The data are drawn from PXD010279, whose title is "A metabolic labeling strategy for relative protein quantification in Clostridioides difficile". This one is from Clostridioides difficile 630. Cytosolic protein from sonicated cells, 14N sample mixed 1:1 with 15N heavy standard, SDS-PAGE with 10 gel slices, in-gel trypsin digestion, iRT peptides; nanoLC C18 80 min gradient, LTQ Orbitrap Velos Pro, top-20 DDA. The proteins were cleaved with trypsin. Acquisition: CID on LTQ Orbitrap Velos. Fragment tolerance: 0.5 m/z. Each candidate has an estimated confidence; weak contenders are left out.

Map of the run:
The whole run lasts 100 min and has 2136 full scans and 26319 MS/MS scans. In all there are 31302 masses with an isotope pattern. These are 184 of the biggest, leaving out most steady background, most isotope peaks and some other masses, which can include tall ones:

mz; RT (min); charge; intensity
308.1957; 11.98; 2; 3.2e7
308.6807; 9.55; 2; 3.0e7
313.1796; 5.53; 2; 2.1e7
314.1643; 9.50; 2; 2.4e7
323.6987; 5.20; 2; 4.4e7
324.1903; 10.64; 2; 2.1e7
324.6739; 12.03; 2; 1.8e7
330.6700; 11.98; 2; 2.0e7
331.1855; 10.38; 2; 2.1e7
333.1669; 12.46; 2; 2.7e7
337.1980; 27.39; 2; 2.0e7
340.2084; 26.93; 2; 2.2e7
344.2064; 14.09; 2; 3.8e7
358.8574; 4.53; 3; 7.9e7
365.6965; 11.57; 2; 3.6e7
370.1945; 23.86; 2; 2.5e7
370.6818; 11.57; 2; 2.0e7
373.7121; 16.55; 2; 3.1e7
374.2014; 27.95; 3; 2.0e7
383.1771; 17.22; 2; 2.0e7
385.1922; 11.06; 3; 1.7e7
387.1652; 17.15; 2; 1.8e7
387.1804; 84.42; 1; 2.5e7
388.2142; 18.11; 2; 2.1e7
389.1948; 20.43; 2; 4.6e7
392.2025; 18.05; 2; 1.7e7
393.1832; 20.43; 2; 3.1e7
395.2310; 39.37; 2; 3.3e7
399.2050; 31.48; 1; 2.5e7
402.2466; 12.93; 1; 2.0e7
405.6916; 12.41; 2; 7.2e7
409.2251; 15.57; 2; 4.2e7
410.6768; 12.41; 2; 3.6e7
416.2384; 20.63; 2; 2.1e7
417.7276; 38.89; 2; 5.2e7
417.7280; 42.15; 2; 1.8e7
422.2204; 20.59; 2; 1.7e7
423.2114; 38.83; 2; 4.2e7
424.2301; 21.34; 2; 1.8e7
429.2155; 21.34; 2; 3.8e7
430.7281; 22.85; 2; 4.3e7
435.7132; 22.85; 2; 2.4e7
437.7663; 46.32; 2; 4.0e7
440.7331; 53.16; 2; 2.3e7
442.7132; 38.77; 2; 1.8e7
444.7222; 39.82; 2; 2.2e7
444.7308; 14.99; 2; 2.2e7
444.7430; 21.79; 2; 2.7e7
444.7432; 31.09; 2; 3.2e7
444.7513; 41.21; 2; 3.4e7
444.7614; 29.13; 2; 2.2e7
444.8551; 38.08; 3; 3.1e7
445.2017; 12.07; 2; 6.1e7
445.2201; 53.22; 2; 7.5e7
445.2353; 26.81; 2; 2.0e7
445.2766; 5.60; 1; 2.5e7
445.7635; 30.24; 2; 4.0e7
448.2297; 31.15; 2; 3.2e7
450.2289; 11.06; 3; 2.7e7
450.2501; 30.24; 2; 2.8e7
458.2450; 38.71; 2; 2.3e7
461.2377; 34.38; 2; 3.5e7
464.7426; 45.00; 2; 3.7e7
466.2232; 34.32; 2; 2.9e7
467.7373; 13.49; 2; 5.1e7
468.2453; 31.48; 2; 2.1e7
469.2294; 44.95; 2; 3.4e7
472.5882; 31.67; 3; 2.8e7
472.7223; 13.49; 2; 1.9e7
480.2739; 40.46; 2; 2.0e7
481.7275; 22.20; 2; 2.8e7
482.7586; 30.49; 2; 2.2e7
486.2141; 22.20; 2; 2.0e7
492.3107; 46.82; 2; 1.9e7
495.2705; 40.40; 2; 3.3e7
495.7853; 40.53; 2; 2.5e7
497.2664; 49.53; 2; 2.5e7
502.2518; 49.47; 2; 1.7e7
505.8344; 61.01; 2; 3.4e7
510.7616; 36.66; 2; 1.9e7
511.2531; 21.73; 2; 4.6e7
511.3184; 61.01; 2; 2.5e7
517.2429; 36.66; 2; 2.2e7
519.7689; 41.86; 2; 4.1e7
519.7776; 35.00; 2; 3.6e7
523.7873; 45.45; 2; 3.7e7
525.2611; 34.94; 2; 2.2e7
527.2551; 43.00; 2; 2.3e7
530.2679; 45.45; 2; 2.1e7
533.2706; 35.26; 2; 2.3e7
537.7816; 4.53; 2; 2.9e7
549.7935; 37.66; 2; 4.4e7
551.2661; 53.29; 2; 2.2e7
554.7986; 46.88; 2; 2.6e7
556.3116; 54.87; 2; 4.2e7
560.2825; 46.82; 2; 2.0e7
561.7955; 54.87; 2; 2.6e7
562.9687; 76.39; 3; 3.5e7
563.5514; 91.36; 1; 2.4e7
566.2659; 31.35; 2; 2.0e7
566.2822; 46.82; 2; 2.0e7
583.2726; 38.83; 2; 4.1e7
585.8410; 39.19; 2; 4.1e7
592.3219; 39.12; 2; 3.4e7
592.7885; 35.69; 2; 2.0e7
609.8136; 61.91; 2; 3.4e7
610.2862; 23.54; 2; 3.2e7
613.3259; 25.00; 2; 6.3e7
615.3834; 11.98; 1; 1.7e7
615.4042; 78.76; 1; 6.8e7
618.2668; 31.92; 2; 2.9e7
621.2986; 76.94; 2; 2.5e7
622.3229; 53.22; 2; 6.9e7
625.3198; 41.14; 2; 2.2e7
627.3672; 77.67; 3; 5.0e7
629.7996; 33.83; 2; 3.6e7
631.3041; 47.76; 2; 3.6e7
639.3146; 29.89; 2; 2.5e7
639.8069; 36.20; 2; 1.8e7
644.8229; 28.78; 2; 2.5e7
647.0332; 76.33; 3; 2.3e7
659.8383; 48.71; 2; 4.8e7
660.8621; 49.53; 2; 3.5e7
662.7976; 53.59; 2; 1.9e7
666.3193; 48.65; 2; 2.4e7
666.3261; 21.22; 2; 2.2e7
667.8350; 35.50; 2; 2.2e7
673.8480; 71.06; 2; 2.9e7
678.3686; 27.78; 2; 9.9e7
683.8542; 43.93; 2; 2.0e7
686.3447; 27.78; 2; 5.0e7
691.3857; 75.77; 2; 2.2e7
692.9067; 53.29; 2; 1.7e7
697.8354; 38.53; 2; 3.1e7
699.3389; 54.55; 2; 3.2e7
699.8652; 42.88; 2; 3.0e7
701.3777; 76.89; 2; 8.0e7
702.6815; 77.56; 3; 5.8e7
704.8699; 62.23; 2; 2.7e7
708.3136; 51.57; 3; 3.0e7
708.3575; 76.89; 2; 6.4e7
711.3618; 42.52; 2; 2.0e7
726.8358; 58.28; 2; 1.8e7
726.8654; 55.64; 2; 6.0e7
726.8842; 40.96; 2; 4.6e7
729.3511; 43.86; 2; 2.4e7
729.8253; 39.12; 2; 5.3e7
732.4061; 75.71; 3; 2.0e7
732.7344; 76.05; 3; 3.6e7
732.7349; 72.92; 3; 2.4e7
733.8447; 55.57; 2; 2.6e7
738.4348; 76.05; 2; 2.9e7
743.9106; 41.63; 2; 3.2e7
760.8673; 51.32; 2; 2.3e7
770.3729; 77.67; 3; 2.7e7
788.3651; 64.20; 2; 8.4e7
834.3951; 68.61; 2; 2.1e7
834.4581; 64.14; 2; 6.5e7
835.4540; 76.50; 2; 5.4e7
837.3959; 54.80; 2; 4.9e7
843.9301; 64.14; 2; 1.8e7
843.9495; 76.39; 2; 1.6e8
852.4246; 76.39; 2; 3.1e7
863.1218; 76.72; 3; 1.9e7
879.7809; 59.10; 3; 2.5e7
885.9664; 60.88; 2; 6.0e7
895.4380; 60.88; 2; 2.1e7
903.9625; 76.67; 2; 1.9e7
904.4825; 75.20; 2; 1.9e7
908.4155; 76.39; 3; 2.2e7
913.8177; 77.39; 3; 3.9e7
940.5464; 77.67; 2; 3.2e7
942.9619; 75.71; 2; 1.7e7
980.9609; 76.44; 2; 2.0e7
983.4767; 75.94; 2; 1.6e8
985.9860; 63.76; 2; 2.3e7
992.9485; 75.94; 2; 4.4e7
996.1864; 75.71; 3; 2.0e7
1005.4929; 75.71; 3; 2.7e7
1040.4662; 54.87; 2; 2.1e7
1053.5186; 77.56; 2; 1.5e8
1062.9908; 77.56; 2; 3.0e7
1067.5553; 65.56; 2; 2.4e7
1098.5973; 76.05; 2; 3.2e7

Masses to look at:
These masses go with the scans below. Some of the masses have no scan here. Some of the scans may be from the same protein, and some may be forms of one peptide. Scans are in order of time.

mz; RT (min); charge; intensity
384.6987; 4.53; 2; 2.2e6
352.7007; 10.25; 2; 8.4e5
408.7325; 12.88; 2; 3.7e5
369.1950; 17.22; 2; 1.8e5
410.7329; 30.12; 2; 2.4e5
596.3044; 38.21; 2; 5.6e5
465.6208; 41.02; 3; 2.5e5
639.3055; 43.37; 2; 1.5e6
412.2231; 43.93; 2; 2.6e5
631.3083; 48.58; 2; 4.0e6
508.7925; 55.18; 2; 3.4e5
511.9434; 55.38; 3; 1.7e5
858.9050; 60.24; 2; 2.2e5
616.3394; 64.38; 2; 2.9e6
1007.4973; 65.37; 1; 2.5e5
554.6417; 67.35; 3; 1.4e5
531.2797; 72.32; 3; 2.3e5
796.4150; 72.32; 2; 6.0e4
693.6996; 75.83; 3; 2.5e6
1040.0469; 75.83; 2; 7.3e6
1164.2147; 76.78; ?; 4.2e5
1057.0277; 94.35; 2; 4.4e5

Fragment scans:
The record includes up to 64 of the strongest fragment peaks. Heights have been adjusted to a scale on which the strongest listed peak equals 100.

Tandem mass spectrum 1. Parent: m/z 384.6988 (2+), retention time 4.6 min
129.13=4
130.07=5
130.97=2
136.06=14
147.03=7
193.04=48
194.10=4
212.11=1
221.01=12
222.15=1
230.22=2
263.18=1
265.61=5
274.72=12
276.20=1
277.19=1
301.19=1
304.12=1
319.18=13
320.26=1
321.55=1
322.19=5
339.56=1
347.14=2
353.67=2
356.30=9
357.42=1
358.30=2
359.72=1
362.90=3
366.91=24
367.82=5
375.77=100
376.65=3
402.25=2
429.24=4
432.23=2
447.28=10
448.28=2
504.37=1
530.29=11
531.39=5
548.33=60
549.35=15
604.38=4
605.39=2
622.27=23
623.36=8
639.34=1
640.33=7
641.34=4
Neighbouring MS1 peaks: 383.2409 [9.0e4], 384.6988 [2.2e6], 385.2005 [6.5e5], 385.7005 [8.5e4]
Annotated peaks: 129.13 = y1-H2O+ | 130.07 = y1-NH3+ | 136.06 = imm Y | 147.03 = y1+ | 193.04 = a2+ | 221.01 = b2+ | 274.72 = y5++ | 319.18 = y3+ | 322.19 = b3+ | 356.30 = y6++ | 375.77 = precursor-H2O++ | 429.24 = y4-H2O+ | 447.28 = y4+ | 448.28 = y4+ iso1 | 530.29 = y5-H2O+ | 548.33 = y5+ | 549.35 = y5+ iso1 | 604.38 = b6-H2O+ | 605.39 = b6-H2O+ iso1 | 622.27 = b6+ | 623.36 = b6+ iso1
Interpretation: GYTKGDK
Confidence in the match: good
From: UPF0210 protein CD630_26260 (CD630_26260, Q182V9)

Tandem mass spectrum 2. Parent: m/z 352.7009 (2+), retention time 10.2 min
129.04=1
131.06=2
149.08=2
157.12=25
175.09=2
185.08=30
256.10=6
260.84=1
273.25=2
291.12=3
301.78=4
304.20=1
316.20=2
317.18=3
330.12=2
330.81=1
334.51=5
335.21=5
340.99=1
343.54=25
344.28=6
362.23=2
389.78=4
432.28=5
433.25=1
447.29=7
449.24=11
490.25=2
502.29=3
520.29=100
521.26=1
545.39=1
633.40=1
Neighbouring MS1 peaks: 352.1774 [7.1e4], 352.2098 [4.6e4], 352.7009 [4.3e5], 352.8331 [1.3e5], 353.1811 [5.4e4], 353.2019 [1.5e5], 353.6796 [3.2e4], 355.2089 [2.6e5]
Annotated peaks: 157.12 = a2+ | 185.08 = b2+ | 256.10 = b3+ | 317.18 = y6++ | 343.54 = precursor-H2O++ | 362.23 = y3+ | 432.28 = y4-NH3+ | 433.25 = y4-NH3+ iso1 | 449.24 = y4+ | 502.29 = y5-H2O+ | 520.29 = y5+ | 521.26 = y5+ iso1
Interpretation: ALASTNK
Confidence in the match: firm
From: UPF0210 protein CD630_26260 (CD630_26260, Q182V9)

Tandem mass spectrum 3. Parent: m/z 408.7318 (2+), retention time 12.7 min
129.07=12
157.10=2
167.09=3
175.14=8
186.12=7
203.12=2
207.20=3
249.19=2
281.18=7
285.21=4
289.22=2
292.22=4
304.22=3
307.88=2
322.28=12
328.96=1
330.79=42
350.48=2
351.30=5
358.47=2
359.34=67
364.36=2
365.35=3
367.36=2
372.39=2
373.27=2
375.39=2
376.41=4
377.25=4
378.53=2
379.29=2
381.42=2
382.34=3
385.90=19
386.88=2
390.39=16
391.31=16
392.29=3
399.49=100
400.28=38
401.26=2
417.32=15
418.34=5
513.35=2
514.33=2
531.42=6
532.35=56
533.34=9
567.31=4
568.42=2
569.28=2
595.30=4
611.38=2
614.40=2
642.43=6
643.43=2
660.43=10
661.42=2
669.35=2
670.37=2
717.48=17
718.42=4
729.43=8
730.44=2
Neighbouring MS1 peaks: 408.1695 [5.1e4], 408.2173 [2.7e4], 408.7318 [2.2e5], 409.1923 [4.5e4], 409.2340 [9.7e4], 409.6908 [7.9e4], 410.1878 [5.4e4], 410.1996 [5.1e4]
Annotated peaks: 129.07 = a2+ | 175.14 = y1+ | 285.21 = b3+ | 304.22 = y2+ | 330.79 = y5++ | 359.34 = y6++ | 382.34 = b4-H2O+ | 399.49 = precursor-H2O++ | 417.32 = y3+ | 418.34 = y3+ iso1 | 513.35 = b5+ | 532.35 = y4+ | 533.34 = y4+ iso1 | 660.43 = y5+ | 661.42 = y5+ iso1 | 717.48 = y6+ | 718.42 = y6+ iso1
Interpretation: VGKDIER
Confidence in the match: firm
From: UPF0210 protein CD630_26260 (CD630_26260, Q182V9)

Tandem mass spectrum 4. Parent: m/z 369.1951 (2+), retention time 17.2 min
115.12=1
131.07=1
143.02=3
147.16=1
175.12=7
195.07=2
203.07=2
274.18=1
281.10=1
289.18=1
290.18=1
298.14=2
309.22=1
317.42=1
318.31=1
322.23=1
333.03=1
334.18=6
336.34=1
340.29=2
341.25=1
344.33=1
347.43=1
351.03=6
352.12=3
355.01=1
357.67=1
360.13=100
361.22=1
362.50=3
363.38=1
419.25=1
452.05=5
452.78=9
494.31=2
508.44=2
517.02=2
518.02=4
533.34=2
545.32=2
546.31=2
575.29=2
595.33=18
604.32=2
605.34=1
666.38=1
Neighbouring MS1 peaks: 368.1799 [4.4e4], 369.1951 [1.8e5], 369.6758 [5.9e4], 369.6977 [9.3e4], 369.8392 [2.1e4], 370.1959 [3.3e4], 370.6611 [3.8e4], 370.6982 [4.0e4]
Annotated peaks: 143.02 = b2+ | 360.13 = precursor-H2O++ | 595.33 = y5+
Interpretation: AATEAFK
Confidence in the match: tentative
From: GTPase Era (era, Q182C3), if the peptide is right

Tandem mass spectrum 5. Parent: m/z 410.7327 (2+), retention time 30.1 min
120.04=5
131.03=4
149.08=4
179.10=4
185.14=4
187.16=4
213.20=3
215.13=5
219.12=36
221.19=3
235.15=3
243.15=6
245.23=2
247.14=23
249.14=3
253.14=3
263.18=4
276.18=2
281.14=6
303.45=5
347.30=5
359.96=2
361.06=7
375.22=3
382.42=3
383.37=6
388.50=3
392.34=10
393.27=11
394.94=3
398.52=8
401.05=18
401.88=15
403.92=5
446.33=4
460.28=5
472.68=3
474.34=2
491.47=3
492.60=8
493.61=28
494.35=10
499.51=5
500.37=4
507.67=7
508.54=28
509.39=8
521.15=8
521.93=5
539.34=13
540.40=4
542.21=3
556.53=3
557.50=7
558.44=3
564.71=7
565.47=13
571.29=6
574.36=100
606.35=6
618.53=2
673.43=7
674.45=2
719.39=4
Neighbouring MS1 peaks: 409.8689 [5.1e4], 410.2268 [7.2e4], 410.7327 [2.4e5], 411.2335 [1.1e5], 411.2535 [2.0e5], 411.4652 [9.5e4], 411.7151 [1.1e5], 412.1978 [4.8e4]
Annotated peaks: 219.12 = a2+ | 247.14 = b2+ | 276.18 = y2+ | 347.30 = y3+ | 361.06 = b3+ | 460.28 = y4+ | 474.34 = b4+ | 574.36 = y5+ | 673.43 = y6+
Interpretation: FVNIAEK
Confidence in the match: good
From: Pyridoxal phosphate-dependent transferase (CD630_23820, Q181W7)

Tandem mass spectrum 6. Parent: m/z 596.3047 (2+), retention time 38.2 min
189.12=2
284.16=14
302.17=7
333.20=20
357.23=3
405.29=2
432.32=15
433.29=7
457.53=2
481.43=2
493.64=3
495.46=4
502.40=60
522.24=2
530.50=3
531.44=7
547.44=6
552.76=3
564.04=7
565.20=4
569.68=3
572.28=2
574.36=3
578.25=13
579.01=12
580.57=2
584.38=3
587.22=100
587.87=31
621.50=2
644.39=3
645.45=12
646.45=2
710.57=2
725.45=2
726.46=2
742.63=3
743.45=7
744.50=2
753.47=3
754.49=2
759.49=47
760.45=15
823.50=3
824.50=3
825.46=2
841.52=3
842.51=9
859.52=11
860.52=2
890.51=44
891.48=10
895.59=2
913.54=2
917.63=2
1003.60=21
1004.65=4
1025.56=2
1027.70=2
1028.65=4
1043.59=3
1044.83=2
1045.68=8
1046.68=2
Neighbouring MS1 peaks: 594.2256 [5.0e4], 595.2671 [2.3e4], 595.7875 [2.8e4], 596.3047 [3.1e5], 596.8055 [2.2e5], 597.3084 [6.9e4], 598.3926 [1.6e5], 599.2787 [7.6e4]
Annotated peaks: 189.12 = b2+ | 284.16 = b3-H2O+ | 302.17 = b3+ | 333.20 = y3+ | 432.32 = y4+ | 433.29 = b4+ | 502.40 = y9++ | 531.44 = y5+ | 547.44 = b5+ | 587.22 = precursor-H2O++ | 644.39 = b6-NH3+ | 645.45 = y6+ | 646.45 = y6+ iso1 | 743.45 = b7-NH3+ | 744.50 = b7-NH3+ iso1 | 759.49 = y7+ | 760.45 = b7+ | 841.52 = b8-H2O+ | 842.51 = b8-NH3+ | 859.52 = b8+ | 860.52 = b8+ iso1 | 890.51 = y8+ | 891.48 = y8+ iso1 | 1003.60 = y9+ | 1004.65 = y9+ iso1 | 1028.65 = b10-NH3+ | 1045.68 = b10+ | 1046.68 = b10+ iso1
Interpretation: STLMNNVVGEK
Confidence in the match: firm
From: GTPase Era (era, Q182C3)

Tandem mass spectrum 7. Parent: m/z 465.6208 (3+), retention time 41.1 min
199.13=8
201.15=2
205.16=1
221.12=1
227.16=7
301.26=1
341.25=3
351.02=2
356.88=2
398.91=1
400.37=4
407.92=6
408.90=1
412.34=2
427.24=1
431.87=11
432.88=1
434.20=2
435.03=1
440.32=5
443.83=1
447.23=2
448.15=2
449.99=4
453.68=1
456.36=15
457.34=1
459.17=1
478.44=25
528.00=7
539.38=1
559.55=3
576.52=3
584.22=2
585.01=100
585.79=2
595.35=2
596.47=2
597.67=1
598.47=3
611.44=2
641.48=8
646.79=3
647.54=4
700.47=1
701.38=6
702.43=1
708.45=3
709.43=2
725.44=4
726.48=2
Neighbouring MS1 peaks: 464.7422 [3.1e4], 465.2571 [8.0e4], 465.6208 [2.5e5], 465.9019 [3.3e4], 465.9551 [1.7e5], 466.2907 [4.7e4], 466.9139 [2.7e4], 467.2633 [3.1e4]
Annotated peaks: 199.13 = a2+ | 227.16 = b2+ | 341.25 = b3+ | 356.88 = y7++ | 400.37 = y8++ | 440.32 = b4+ | 449.99 = y9++ | 478.44 = y10++ | 528.00 = y11++ | 585.01 = y12++ | 641.48 = y13++
Interpretation: IINVGVSGPGVVKR
Confidence in the match: firm
From: UPF0210 protein CD630_26260 (CD630_26260, Q182V9)

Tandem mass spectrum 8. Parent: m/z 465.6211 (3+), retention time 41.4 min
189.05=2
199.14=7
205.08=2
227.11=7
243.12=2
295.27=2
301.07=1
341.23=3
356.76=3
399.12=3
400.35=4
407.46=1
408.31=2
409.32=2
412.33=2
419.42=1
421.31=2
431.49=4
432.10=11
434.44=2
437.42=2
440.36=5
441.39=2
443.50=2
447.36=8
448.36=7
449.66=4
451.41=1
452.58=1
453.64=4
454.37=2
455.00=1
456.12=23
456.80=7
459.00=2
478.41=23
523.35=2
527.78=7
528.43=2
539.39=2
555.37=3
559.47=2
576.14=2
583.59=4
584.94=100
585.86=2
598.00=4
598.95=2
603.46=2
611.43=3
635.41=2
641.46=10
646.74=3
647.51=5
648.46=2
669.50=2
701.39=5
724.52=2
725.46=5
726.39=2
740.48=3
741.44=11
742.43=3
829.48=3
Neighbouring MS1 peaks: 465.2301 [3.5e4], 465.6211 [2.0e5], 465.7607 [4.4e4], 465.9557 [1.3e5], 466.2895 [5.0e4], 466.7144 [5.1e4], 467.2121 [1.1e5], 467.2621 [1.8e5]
The same precursor as scan 7 and at about the same time. The peaks in common include scan 7's b3+, b4+, y7++, y8++, y10++, y11++, y12++ and y13++.
Annotated peaks: 199.14 = a2+ | 227.11 = b2+ | 341.23 = b3+ | 356.76 = y7++ | 400.35 = y8++ | 440.36 = b4+ | 441.39 = b4+ iso1 | 478.41 = y10++ | 527.78 = y11++ | 584.94 = y12++ | 641.46 = y13++ | 740.48 = b8+
Interpretation: IINVGVSGPGVVKR
Confidence in the match: firm
From: UPF0210 protein CD630_26260 (CD630_26260, Q182V9)

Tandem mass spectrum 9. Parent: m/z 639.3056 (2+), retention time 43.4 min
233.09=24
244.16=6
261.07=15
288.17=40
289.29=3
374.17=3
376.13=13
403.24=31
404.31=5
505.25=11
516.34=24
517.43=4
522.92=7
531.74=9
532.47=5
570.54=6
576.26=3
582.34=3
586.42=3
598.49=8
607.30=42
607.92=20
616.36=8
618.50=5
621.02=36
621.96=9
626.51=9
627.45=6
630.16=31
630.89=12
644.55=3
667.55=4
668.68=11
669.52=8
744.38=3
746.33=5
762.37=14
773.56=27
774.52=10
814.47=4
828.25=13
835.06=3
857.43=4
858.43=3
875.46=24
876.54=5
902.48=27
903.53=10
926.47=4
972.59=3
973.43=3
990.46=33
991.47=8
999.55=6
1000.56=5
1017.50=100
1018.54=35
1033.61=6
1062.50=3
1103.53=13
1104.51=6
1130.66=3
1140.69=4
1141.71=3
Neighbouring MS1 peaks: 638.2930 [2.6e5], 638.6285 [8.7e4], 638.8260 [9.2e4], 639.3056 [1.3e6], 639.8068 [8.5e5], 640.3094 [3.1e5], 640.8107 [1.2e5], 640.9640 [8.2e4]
Annotated peaks: 233.09 = a2+ | 261.07 = b2+ | 288.17 = y2+ | 376.13 = b3+ | 403.24 = y3+ | 404.31 = y3+ iso1 | 505.25 = b4+ | 516.34 = y4+ | 517.43 = y4+ iso1 | 616.36 = b5-H2O+ | 630.16 = precursor-H2O++ | 744.38 = b6-H2O+ | 762.37 = b6+ | 773.56 = y6+ | 774.52 = y6+ iso1 | 857.43 = b7-H2O+ | 875.46 = b7+ | 876.54 = b7+ iso1 | 902.48 = y7+ | 903.53 = y7+ iso1 | 973.43 = b8-NH3+ | 990.46 = b8+ | 991.47 = b8+ iso1 | 999.55 = y8-H2O+ | 1017.50 = y8+ | 1018.54 = y8+ iso1 | 1103.53 = b9+ | 1104.51 = b9+ iso1 | 1130.66 = y9+
Interpretation: M[Oxidation]IDEEQLDIR
Confidence in the match: firm
From: UPF0210 protein CD630_26260 (CD630_26260, Q182V9)

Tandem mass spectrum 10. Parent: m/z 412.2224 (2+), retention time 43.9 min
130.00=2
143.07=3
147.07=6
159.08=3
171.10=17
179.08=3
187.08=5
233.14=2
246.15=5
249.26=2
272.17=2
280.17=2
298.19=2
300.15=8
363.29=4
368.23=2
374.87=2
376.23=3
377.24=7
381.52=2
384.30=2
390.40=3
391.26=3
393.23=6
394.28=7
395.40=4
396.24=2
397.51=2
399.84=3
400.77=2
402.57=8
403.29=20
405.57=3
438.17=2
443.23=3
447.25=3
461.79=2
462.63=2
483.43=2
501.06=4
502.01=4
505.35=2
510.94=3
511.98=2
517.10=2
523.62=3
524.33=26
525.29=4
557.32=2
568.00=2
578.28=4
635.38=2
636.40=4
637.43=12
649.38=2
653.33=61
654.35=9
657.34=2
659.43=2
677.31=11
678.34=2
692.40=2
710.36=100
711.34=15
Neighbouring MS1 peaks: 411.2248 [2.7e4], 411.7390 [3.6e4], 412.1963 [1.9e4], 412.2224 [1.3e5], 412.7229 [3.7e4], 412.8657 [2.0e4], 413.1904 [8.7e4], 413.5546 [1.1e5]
Annotated peaks: 143.07 = a2+ | 147.07 = y1+ | 171.10 = b2+ | 246.15 = y2+ | 300.15 = b3+ | 377.24 = y3+ | 403.29 = precursor-H2O++ | 447.25 = b4+ | 524.33 = y4+ | 525.29 = y4+ iso1 | 578.28 = b5+ | 636.40 = y5-NH3+ | 649.38 = a6+ | 653.33 = y5+ | 654.35 = y5+ iso1 | 677.31 = b6+ | 678.34 = b6+ iso1 | 692.40 = y6-H2O+ | 710.36 = y6+ | 711.34 = y6+ iso1
Interpretation: LGEFMVK
Confidence in the match: firm
From: GTPase Era (era, Q182C3)

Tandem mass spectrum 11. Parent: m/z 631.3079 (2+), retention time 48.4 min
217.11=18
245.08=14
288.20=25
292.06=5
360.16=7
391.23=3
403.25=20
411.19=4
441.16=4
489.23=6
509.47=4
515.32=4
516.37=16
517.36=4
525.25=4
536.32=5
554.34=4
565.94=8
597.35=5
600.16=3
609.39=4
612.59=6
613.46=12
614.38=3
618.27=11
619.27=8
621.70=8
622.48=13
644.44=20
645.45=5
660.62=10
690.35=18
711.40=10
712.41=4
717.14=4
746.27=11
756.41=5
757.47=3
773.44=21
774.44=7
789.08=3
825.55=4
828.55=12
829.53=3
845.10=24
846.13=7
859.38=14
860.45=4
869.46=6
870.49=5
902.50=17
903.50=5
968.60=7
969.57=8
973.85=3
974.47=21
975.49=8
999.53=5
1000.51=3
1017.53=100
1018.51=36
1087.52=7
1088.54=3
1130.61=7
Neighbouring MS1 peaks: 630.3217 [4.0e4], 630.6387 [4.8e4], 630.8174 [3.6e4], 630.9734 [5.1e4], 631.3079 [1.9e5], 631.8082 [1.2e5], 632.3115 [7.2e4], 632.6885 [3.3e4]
Against scan 9, the neutral mass is about 16.00 Da lighter. Shared peaks include scan 9's y2+, y3+, y4+, y6+, y7+, y8+ and y9+. Moved by the same mass: scan 9's b2+ to 245.08, b3+ to 360.16, b4+ to 489.23, b6+ to 746.27, b7+ to 859.38.
Annotated peaks: 217.11 = a2+ | 245.08 = b2+ | 288.20 = y2+ | 360.16 = b3+ | 403.25 = y3+ | 489.23 = b4+ | 509.47 = y8++ | 516.37 = y4+ | 517.36 = y4+ iso1 | 565.94 = y9++ | 600.16 = b5-H2O+ | 618.27 = b5+ | 622.48 = precursor-H2O++ | 644.44 = y5+ | 645.45 = y5+ iso1 | 746.27 = b6+ | 756.41 = y6-NH3+ | 773.44 = y6+ | 774.44 = y6+ iso1 | 859.38 = b7+ | 860.45 = b7+ iso1 | 902.50 = y7+ | 903.50 = y7+ iso1 | 974.47 = b8+ | 975.49 = b8+ iso1 | 999.53 = y8-H2O+ | 1017.53 = y8+ | 1018.51 = y8+ iso1 | 1087.52 = b9+ | 1088.54 = b9+ iso1 | 1130.61 = y9+
Interpretation: MIDEEQLDIR
Confidence in the match: firm
From: UPF0210 protein CD630_26260 (CD630_26260, Q182V9)

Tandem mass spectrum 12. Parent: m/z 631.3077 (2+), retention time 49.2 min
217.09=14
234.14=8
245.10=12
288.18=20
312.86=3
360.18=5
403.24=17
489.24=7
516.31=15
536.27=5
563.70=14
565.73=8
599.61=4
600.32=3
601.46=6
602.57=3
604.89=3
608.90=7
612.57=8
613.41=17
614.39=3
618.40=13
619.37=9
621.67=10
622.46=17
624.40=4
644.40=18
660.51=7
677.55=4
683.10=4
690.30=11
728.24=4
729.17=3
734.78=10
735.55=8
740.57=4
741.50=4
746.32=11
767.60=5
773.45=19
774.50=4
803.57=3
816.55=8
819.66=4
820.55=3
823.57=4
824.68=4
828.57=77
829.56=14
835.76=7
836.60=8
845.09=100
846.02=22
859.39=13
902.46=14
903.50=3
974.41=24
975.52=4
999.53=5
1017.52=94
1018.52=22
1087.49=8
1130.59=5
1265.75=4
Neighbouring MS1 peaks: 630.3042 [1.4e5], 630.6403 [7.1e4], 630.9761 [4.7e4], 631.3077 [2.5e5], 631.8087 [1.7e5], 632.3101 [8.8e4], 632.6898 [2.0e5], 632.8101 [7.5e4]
The same precursor as scan 11. The peaks in common include that scan's y3+, y4+, y5+, y6+, y7+, y8+, y9+ and y9++.
Annotated peaks: 217.09 = a2+ | 245.10 = b2+ | 288.18 = y2+ | 360.18 = b3+ | 403.24 = y3+ | 489.24 = b4+ | 516.31 = y4+ | 565.73 = y9++ | 600.32 = b5-H2O+ | 618.40 = b5+ | 622.46 = precursor-H2O++ | 644.40 = y5+ | 728.24 = b6-H2O+ | 746.32 = b6+ | 773.45 = y6+ | 774.50 = y6+ iso1 | 859.39 = b7+ | 902.46 = y7+ | 903.50 = y7+ iso1 | 974.41 = b8+ | 975.52 = b8+ iso1 | 999.53 = y8-H2O+ | 1017.52 = y8+ | 1018.52 = y8+ iso1 | 1087.49 = b9+ | 1130.59 = y9+
Interpretation: MIDEEQLDIR
Confidence in the match: firm
From: UPF0210 protein CD630_26260 (CD630_26260, Q182V9)

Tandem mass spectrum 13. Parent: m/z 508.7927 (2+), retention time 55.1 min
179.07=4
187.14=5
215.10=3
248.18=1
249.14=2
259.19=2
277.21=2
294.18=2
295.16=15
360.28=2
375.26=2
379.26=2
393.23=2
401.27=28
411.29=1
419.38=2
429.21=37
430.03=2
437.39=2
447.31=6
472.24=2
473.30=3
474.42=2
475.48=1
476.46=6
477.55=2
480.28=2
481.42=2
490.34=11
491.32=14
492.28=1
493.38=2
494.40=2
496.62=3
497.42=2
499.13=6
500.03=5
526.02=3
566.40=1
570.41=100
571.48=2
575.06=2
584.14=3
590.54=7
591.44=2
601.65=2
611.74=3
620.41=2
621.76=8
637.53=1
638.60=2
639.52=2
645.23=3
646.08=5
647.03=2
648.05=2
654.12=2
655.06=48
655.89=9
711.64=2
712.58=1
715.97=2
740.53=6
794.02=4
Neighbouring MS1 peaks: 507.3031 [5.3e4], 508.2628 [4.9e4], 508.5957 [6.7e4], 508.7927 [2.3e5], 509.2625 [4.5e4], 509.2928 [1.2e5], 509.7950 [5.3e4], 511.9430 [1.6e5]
Annotated peaks: 277.21 = b2+ | 429.21 = b4-H2O+ | 430.03 = b4-H2O+ iso1 | 447.31 = b4+ | 473.30 = y4+ | 570.41 = y5+ | 571.48 = y5+ iso1 | 639.52 = b6-H2O+ | 740.53 = y7+
Interpretation: EFGIPIVNK
Confidence in the match: firm
From: UPF0210 protein CD630_26260 (CD630_26260, Q182V9)

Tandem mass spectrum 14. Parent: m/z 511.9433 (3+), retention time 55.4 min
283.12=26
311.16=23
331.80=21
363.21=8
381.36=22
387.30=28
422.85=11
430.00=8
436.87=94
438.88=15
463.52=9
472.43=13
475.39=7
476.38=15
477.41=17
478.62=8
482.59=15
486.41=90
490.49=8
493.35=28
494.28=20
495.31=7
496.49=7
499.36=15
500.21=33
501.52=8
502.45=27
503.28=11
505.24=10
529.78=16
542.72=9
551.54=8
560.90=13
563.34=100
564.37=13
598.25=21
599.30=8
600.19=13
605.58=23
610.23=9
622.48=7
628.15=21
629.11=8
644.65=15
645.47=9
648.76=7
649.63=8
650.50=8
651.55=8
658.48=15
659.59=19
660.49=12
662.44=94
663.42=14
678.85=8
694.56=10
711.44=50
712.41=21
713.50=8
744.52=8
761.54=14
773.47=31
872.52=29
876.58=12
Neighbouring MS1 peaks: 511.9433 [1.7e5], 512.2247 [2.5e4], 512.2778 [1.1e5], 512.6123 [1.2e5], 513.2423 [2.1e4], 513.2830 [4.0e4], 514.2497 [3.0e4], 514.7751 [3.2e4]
Annotated peaks: 381.36 = y7++ | 387.30 = b7++ | 430.00 = y8-H2O++ | 436.87 = b8++ | 438.88 = y8++ | 476.38 = y4+ | 486.41 = b9++ | 493.35 = b5-H2O+ | 529.78 = b10++ | 560.90 = y10++ | 563.34 = y5+ | 564.37 = y5+ iso1 | 658.48 = b6+ | 662.44 = y6+ | 663.42 = y6+ iso1 | 694.56 = b13++ | 761.54 = y7+ | 773.47 = b7+ | 872.52 = b8+ | 876.58 = y8+
Interpretation: VKGEPFDVVSETVK
Confidence in the match: firm
From: UPF0210 protein CD630_26260 (CD630_26260, Q182V9)

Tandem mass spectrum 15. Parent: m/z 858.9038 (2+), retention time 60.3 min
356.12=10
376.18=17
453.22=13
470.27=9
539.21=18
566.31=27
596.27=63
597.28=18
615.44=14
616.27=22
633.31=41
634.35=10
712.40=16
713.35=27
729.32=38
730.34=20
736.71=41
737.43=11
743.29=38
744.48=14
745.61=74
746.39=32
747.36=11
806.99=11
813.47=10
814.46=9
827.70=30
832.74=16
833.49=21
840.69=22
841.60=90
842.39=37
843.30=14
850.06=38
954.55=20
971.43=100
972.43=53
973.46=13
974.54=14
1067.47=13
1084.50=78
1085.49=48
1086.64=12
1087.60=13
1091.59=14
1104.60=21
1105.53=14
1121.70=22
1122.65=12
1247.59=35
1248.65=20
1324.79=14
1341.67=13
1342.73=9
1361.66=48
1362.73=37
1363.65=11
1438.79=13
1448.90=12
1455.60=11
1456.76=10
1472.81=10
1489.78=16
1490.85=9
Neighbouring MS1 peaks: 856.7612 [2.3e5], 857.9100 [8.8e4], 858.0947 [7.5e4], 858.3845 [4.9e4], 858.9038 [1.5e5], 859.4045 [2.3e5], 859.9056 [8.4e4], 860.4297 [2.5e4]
Annotated peaks: 356.12 = b3+ | 376.18 = y3+ | 453.22 = b4-NH3+ | 470.27 = b4+ | 539.21 = y4+ | 596.27 = y5+ | 597.28 = y5+ iso1 | 615.44 = y10-H2O++ or b5-H2O+ | 616.27 = b5-NH3+ | 633.31 = b5+ | 634.35 = b5+ iso1 | 729.32 = b6-NH3+ | 730.34 = b6-NH3+ iso1 | 743.29 = y6+ | 744.48 = y6+ iso1 | 745.61 = y12++ | 850.06 = precursor-H2O++ | 971.43 = y8+ | 972.43 = y8+ iso1 | 974.54 = b8+ | 1067.47 = y9-NH3+ | 1084.50 = y9+ | 1085.49 = y9+ iso1 | 1104.60 = b9-NH3+ | 1105.53 = b9-NH3+ iso1 | 1247.59 = y10+ | 1248.65 = y10+ iso1 | 1341.67 = b11+ | 1342.73 = b11+ iso1 | 1361.66 = y11+ | 1362.73 = y11+ iso1 | 1455.60 = b12+ | 1456.76 = b12+ iso1 | 1489.78 = y12+ | 1490.85 = y12+ iso1
Interpretation: NLQNYINNFGYNDK
Confidence in the match: firm
From: GTPase Era (era, Q182C3)

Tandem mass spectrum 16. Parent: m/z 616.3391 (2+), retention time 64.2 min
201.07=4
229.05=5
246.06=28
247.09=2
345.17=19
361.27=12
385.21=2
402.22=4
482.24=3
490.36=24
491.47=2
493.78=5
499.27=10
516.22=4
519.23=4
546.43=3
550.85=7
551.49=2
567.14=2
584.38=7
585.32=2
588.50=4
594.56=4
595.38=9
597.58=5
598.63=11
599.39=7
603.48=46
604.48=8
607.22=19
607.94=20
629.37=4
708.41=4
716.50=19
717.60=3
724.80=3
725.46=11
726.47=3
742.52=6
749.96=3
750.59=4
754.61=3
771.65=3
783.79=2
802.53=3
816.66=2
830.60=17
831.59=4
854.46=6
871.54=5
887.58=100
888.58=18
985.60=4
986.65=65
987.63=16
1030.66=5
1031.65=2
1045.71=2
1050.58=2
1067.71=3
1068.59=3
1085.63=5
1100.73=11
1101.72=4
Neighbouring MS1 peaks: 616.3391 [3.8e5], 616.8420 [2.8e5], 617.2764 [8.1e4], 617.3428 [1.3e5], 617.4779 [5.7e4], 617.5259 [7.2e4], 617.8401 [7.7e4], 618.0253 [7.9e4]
Annotated peaks: 229.05 = b2-NH3+ | 246.06 = b2+ | 345.17 = b3+ | 361.27 = y3+ | 385.21 = b4-NH3+ | 402.22 = b4+ | 490.36 = y4+ | 491.47 = y4+ iso1 | 499.27 = b5-NH3+ | 516.22 = b5+ | 550.85 = y10++ | 603.48 = y5+ | 604.48 = y5+ iso1 | 607.22 = precursor-H2O++ | 629.37 = b6+ | 716.50 = y6+ | 717.60 = y6+ iso1 | 725.46 = b7-NH3+ | 726.47 = b7-NH3+ iso1 | 742.52 = b7+ | 830.60 = y7+ | 831.59 = y7+ iso1 | 854.46 = b8-NH3+ | 871.54 = b8+ | 887.58 = y8+ | 888.58 = y8+ iso1 | 986.65 = y9+ | 987.63 = y9+ iso1 | 1067.71 = b10-H2O+ | 1068.59 = b10-NH3+ | 1085.63 = b10+ | 1100.73 = y10+ | 1101.72 = y10+ iso1
Interpretation: MNVGNILETIK
Confidence in the match: firm
From: UPF0210 protein CD630_26260 (CD630_26260, Q182V9)

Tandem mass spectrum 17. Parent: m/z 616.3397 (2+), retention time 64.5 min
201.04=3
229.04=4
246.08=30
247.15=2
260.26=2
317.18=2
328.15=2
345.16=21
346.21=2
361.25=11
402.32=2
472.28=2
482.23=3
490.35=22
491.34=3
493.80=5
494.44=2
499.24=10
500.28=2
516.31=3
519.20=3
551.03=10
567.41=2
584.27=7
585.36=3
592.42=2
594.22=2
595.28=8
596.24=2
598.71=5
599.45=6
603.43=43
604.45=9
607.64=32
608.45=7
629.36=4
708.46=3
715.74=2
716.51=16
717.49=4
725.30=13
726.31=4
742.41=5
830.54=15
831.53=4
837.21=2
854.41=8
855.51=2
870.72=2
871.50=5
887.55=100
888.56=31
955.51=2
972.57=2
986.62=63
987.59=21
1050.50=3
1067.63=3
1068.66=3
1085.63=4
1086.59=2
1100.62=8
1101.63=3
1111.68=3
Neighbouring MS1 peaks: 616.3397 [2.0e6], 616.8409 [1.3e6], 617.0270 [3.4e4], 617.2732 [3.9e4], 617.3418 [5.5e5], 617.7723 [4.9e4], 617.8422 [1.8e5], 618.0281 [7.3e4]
Same precursor as scan 16 and at about the same time. Shared peaks include that scan's y4+, y5+, y6+, y7+, y8+, y9+, y10+ and y10++.
Annotated peaks: 229.04 = b2-NH3+ | 246.08 = b2+ | 260.26 = y2+ | 317.18 = a3+ | 328.15 = b3-NH3+ | 345.16 = b3+ | 361.25 = y3+ | 472.28 = y4-H2O+ | 490.35 = y4+ | 491.34 = y4+ iso1 | 493.80 = y9++ | 499.24 = b5-NH3+ | 500.28 = b5-NH3+ iso1 | 516.31 = b5+ | 551.03 = y10++ | 603.43 = y5+ | 604.45 = y5+ iso1 | 607.64 = precursor-H2O++ | 629.36 = b6+ | 716.51 = y6+ | 717.49 = y6+ iso1 | 725.30 = b7-NH3+ | 726.31 = b7-NH3+ iso1 | 742.41 = b7+ | 830.54 = y7+ | 831.53 = y7+ iso1 | 854.41 = b8-NH3+ | 855.51 = b8-NH3+ iso1 | 871.50 = b8+ | 887.55 = y8+ | 888.56 = y8+ iso1 | 955.51 = b9-NH3+ | 972.57 = b9+ | 986.62 = y9+ | 987.59 = y9+ iso1 | 1067.63 = b10-H2O+ | 1085.63 = b10+ | 1086.59 = b10+ iso1 | 1100.62 = y10+ | 1101.63 = y10+ iso1
Interpretation: MNVGNILETIK
Confidence in the match: firm
From: UPF0210 protein CD630_26260 (CD630_26260, Q182V9)

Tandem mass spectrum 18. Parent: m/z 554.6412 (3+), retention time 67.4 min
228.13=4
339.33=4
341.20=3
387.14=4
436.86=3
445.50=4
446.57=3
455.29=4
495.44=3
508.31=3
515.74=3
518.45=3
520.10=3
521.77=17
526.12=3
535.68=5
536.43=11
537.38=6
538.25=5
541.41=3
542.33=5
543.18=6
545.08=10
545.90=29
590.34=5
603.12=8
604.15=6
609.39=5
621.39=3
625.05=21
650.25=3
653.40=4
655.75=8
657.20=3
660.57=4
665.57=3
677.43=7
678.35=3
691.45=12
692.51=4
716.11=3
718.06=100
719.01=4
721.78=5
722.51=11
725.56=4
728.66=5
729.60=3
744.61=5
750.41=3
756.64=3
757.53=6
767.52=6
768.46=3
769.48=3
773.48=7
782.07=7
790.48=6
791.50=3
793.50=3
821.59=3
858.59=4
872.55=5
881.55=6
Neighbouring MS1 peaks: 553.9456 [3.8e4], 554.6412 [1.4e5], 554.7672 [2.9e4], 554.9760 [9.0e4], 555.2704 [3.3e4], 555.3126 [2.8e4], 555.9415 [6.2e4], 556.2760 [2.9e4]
Relative to scan 14, the neutral mass is about 128.09 Da heavier. Shifted by that mass, divided by the ion's charge: that scan's y5+ to 691.45 (y6+ here), y6+ to 790.48 (y7+ here), y10++ to 625.05 (y11++ here).
Annotated peaks: 228.13 = b2+ | 521.77 = y14+++ | 625.05 = y11++ | 691.45 = y6+ | 692.51 = y6+ iso1 | 718.06 = y13++ | 790.48 = y7+ | 791.50 = y7+ iso1
Interpretation: VKGEPFDVVSETVKK
Confidence in the match: firm
From: UPF0210 protein CD630_26260 (CD630_26260, Q182V9)

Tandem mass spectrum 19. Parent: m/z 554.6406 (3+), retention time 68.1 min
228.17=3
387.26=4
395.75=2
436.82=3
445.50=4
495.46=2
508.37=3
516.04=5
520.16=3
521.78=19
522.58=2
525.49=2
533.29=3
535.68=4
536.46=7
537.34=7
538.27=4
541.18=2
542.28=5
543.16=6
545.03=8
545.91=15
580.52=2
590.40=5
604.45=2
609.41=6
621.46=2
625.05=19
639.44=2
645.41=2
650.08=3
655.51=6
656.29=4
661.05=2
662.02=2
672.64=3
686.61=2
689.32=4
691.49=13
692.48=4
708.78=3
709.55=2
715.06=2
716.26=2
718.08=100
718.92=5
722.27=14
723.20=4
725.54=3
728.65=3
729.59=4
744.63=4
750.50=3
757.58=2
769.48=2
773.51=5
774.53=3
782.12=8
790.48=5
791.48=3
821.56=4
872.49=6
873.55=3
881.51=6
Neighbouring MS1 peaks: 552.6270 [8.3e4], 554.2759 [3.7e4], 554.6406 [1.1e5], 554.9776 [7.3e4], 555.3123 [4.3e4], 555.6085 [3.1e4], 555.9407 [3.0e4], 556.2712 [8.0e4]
Same precursor as scan 18. The peaks in common include that scan's b2+, y6+, y7+, y11++, y13++ and y14+++.
Annotated peaks: 228.17 = b2+ | 521.78 = y14+++ | 604.45 = y5+ | 625.05 = y11++ | 691.49 = y6+ | 692.48 = y6+ iso1 | 718.08 = y13++ | 790.48 = y7+ | 791.48 = y7+ iso1 | 872.49 = b8+ | 873.55 = b8+ iso1
Interpretation: VKGEPFDVVSETVKK
Confidence in the match: firm
From: UPF0210 protein CD630_26260 (CD630_26260, Q182V9)

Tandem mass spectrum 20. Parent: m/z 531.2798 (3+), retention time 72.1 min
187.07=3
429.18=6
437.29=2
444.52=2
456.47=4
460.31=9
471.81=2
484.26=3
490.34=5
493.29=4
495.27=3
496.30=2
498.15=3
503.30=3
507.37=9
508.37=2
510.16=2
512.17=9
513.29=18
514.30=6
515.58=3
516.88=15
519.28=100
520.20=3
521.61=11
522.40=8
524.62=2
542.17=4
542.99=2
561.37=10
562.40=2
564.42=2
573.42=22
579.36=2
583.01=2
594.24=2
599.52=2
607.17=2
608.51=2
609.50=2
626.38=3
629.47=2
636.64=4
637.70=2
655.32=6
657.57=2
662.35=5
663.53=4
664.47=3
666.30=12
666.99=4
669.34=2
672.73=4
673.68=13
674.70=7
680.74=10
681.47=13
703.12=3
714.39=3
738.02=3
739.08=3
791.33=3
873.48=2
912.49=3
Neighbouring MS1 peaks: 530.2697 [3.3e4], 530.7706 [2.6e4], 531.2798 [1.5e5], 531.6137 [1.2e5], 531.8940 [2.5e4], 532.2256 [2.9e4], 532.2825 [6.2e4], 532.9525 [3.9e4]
Annotated peaks: 429.18 = b4-H2O+ | 460.31 = y8++ | 490.34 = y4+ | 507.37 = b9-H2O++ | 561.37 = y5+ | 562.40 = y5+ iso1 | 573.42 = y10++ | 655.32 = b6-H2O+ | 662.35 = y6+ | 666.30 = y12++ | 791.33 = y7+
Interpretation: EMGEIIKETAELTK
Confidence in the match: firm
From: UPF0210 protein CD630_26260 (CD630_26260, Q182V9)

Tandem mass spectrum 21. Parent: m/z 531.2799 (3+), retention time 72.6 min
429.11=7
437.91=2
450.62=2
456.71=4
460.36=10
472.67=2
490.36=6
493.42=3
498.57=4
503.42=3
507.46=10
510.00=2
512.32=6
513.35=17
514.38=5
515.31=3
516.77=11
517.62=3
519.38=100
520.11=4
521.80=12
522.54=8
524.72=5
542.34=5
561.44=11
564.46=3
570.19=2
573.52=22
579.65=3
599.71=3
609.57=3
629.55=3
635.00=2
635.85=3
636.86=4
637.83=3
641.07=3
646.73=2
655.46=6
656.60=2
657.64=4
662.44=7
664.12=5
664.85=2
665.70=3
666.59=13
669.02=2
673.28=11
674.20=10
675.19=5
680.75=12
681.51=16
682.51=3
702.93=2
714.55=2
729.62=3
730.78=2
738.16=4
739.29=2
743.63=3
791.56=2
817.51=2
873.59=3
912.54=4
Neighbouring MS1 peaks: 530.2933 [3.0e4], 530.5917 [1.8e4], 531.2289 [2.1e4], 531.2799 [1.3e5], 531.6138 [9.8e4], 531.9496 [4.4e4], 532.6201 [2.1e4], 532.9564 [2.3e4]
The same precursor as scan 20. The peaks in common include scan 20's y4+, y5+, y6+, y7+, y8++, y10++ and y12++.
Annotated peaks: 460.36 = y8++ | 490.36 = y4+ | 507.46 = b9-H2O++ | 561.44 = y5+ | 573.52 = y10++ | 662.44 = y6+ | 666.59 = y12++ | 673.28 = b6+ | 791.56 = y7+
Interpretation: EMGEIIKETAELTK
Confidence in the match: firm
From: UPF0210 protein CD630_26260 (CD630_26260, Q182V9)

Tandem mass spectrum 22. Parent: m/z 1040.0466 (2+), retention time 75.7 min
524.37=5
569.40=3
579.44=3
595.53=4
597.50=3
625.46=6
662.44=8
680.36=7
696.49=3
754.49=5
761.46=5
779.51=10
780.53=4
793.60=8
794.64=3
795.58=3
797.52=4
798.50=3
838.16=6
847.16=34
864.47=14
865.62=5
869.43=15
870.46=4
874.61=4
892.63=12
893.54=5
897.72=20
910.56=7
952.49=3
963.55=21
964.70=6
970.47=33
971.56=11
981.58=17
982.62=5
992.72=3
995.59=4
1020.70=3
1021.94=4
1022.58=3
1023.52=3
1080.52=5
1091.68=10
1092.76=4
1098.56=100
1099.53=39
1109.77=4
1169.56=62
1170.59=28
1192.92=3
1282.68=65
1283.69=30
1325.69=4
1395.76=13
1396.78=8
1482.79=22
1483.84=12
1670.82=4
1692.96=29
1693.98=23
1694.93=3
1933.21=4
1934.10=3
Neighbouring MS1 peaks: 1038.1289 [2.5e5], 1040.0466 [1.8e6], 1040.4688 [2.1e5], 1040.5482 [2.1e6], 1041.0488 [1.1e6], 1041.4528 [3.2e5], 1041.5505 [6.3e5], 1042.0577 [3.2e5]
Annotated peaks: 524.37 = y4+ | 569.40 = a6+ | 579.44 = b6-H2O+ | 597.50 = b6+ | 625.46 = y5+ | 754.49 = y6+ | 779.51 = b8-H2O+ | 797.52 = b8+ | 847.16 = y16++ | 869.43 = y7+ | 870.46 = y7+ iso1 | 892.63 = b9-H2O+ | 897.72 = y17++ | 910.56 = b9+ | 952.49 = y8-H2O+ | 963.55 = b10-H2O+ | 964.70 = b10-H2O+ iso1 | 970.47 = y8+ | 971.56 = y8+ iso1 | 981.58 = b10+ | 982.62 = b10+ iso1 | 1020.70 = b11-H2O+ | 1023.52 = y9-H2O+ | 1080.52 = y10-H2O+ | 1091.68 = b12-H2O+ | 1092.76 = b12-H2O+ iso1 | 1098.56 = y10+ | 1099.53 = y10+ iso1 | 1109.77 = b12+ | 1169.56 = y11+ | 1170.59 = y11+ iso1 | 1282.68 = y12+ | 1283.69 = y12+ iso1 | 1325.69 = b14+ | 1395.76 = y13+ | 1396.78 = y13+ iso1 | 1482.79 = y14+ | 1483.84 = y14+ iso1 | 1670.82 = b17+ | 1692.96 = y16+ | 1693.98 = y16+ iso1
Interpretation: VSVTPISIIAGATDETDYVK
Confidence in the match: firm
From: UPF0210 protein CD630_26260 (CD630_26260, Q182V9)

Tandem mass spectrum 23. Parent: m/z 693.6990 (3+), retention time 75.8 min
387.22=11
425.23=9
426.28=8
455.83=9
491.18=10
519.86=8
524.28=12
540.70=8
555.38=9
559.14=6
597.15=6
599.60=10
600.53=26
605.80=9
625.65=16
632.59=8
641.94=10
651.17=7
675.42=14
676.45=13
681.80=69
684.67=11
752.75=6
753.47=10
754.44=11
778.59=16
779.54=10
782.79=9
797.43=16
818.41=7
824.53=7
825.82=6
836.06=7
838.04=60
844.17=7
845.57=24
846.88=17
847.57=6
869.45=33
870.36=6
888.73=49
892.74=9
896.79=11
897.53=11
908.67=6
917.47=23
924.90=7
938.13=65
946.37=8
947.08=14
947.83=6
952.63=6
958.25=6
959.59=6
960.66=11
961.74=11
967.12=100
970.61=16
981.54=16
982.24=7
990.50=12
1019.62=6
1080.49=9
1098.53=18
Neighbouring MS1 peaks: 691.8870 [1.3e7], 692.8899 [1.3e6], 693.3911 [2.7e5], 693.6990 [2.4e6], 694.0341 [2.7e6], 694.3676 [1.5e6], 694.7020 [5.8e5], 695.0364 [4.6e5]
The same neutral mass as scan 22, in a different charge state and at about the same time. The peaks in common include that scan's b10+, y4+, y6+, y7+, y8+, y10+, y16++ and y17++.
Annotated peaks: 387.22 = b4+ | 519.86 = b11++ | 524.28 = y4+ | 555.38 = b12++ | 605.80 = b13++ | 641.94 = y12++ | 754.44 = y6+ | 778.59 = b16++ | 797.43 = b8+ | 836.06 = b17++ | 838.04 = y16-H2O++ | 846.88 = y16++ | 869.45 = y7+ | 870.36 = y7+ iso1 | 888.73 = y17-H2O++ | 897.53 = y17++ | 908.67 = b18-H2O++ | 917.47 = b18++ | 938.13 = y18-H2O++ | 947.08 = y18++ | 967.12 = b19++ | 970.61 = y8+ | 981.54 = b10+ | 990.50 = y19++ | 1098.53 = y10+
Interpretation: VSVTPISIIAGATDETDYVK
Confidence in the match: firm
From: UPF0210 protein CD630_26260 (CD630_26260, Q182V9)

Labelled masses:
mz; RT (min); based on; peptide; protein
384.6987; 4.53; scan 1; GYTKGDK; UPF0210 protein CD630_26260 (Q182V9)
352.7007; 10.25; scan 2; ALASTNK; UPF0210 protein CD630_26260 (Q182V9)
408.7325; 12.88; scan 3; VGKDIER; UPF0210 protein CD630_26260 (Q182V9)
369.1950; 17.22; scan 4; AATEAFK (only a guess); era, if the peptide is right
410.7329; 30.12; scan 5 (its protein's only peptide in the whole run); FVNIAEK; Pyridoxal phosphate-dependent transferase (Q181W7) (rests on one peptide)
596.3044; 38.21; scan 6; STLMNNVVGEK; era
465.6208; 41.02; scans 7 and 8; IINVGVSGPGVVKR; UPF0210 protein CD630_26260 (Q182V9)
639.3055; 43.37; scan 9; M[Oxidation]IDEEQLDIR; UPF0210 protein CD630_26260 (Q182V9)
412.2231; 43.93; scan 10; LGEFMVK; era
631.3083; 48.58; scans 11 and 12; MIDEEQLDIR; UPF0210 protein CD630_26260 (Q182V9)
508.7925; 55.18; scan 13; EFGIPIVNK; UPF0210 protein CD630_26260 (Q182V9)
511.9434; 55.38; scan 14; VKGEPFDVVSETVK; UPF0210 protein CD630_26260 (Q182V9)
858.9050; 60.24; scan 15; NLQNYINNFGYNDK; era
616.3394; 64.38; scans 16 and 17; MNVGNILETIK; UPF0210 protein CD630_26260 (Q182V9)
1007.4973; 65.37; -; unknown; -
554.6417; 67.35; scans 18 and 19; VKGEPFDVVSETVKK; UPF0210 protein CD630_26260 (Q182V9)
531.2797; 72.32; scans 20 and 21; EMGEIIKETAELTK; UPF0210 protein CD630_26260 (Q182V9)
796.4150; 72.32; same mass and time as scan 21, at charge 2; EMGEIIKETAELTK; UPF0210 protein CD630_26260 (Q182V9)
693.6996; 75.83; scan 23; VSVTPISIIAGATDETDYVK; UPF0210 protein CD630_26260 (Q182V9)
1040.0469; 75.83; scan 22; VSVTPISIIAGATDETDYVK; UPF0210 protein CD630_26260 (Q182V9)
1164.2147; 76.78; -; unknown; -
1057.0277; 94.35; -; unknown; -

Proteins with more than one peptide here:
- Scans 1, 2, 3, 7, 8, 9, 11, 12, 13, 14, 16, 17, 18, 19, 20, 21, 22 and 23: 11 peptides of UPF0210 protein CD630_26260 (CD630_26260, Q182V9). These scans cover residues 1-21, 58-73, 75-94, 121-127, 136-142, 163-176, 212-225 and 230-244 of its 451 residues.
- Scans 6, 10 and 15: 3 peptides of GTPase Era (era, Q182C3). These scans cover residues 18-28, 69-75 and 284-297 of its 297 residues. Scan 4 may belong here too.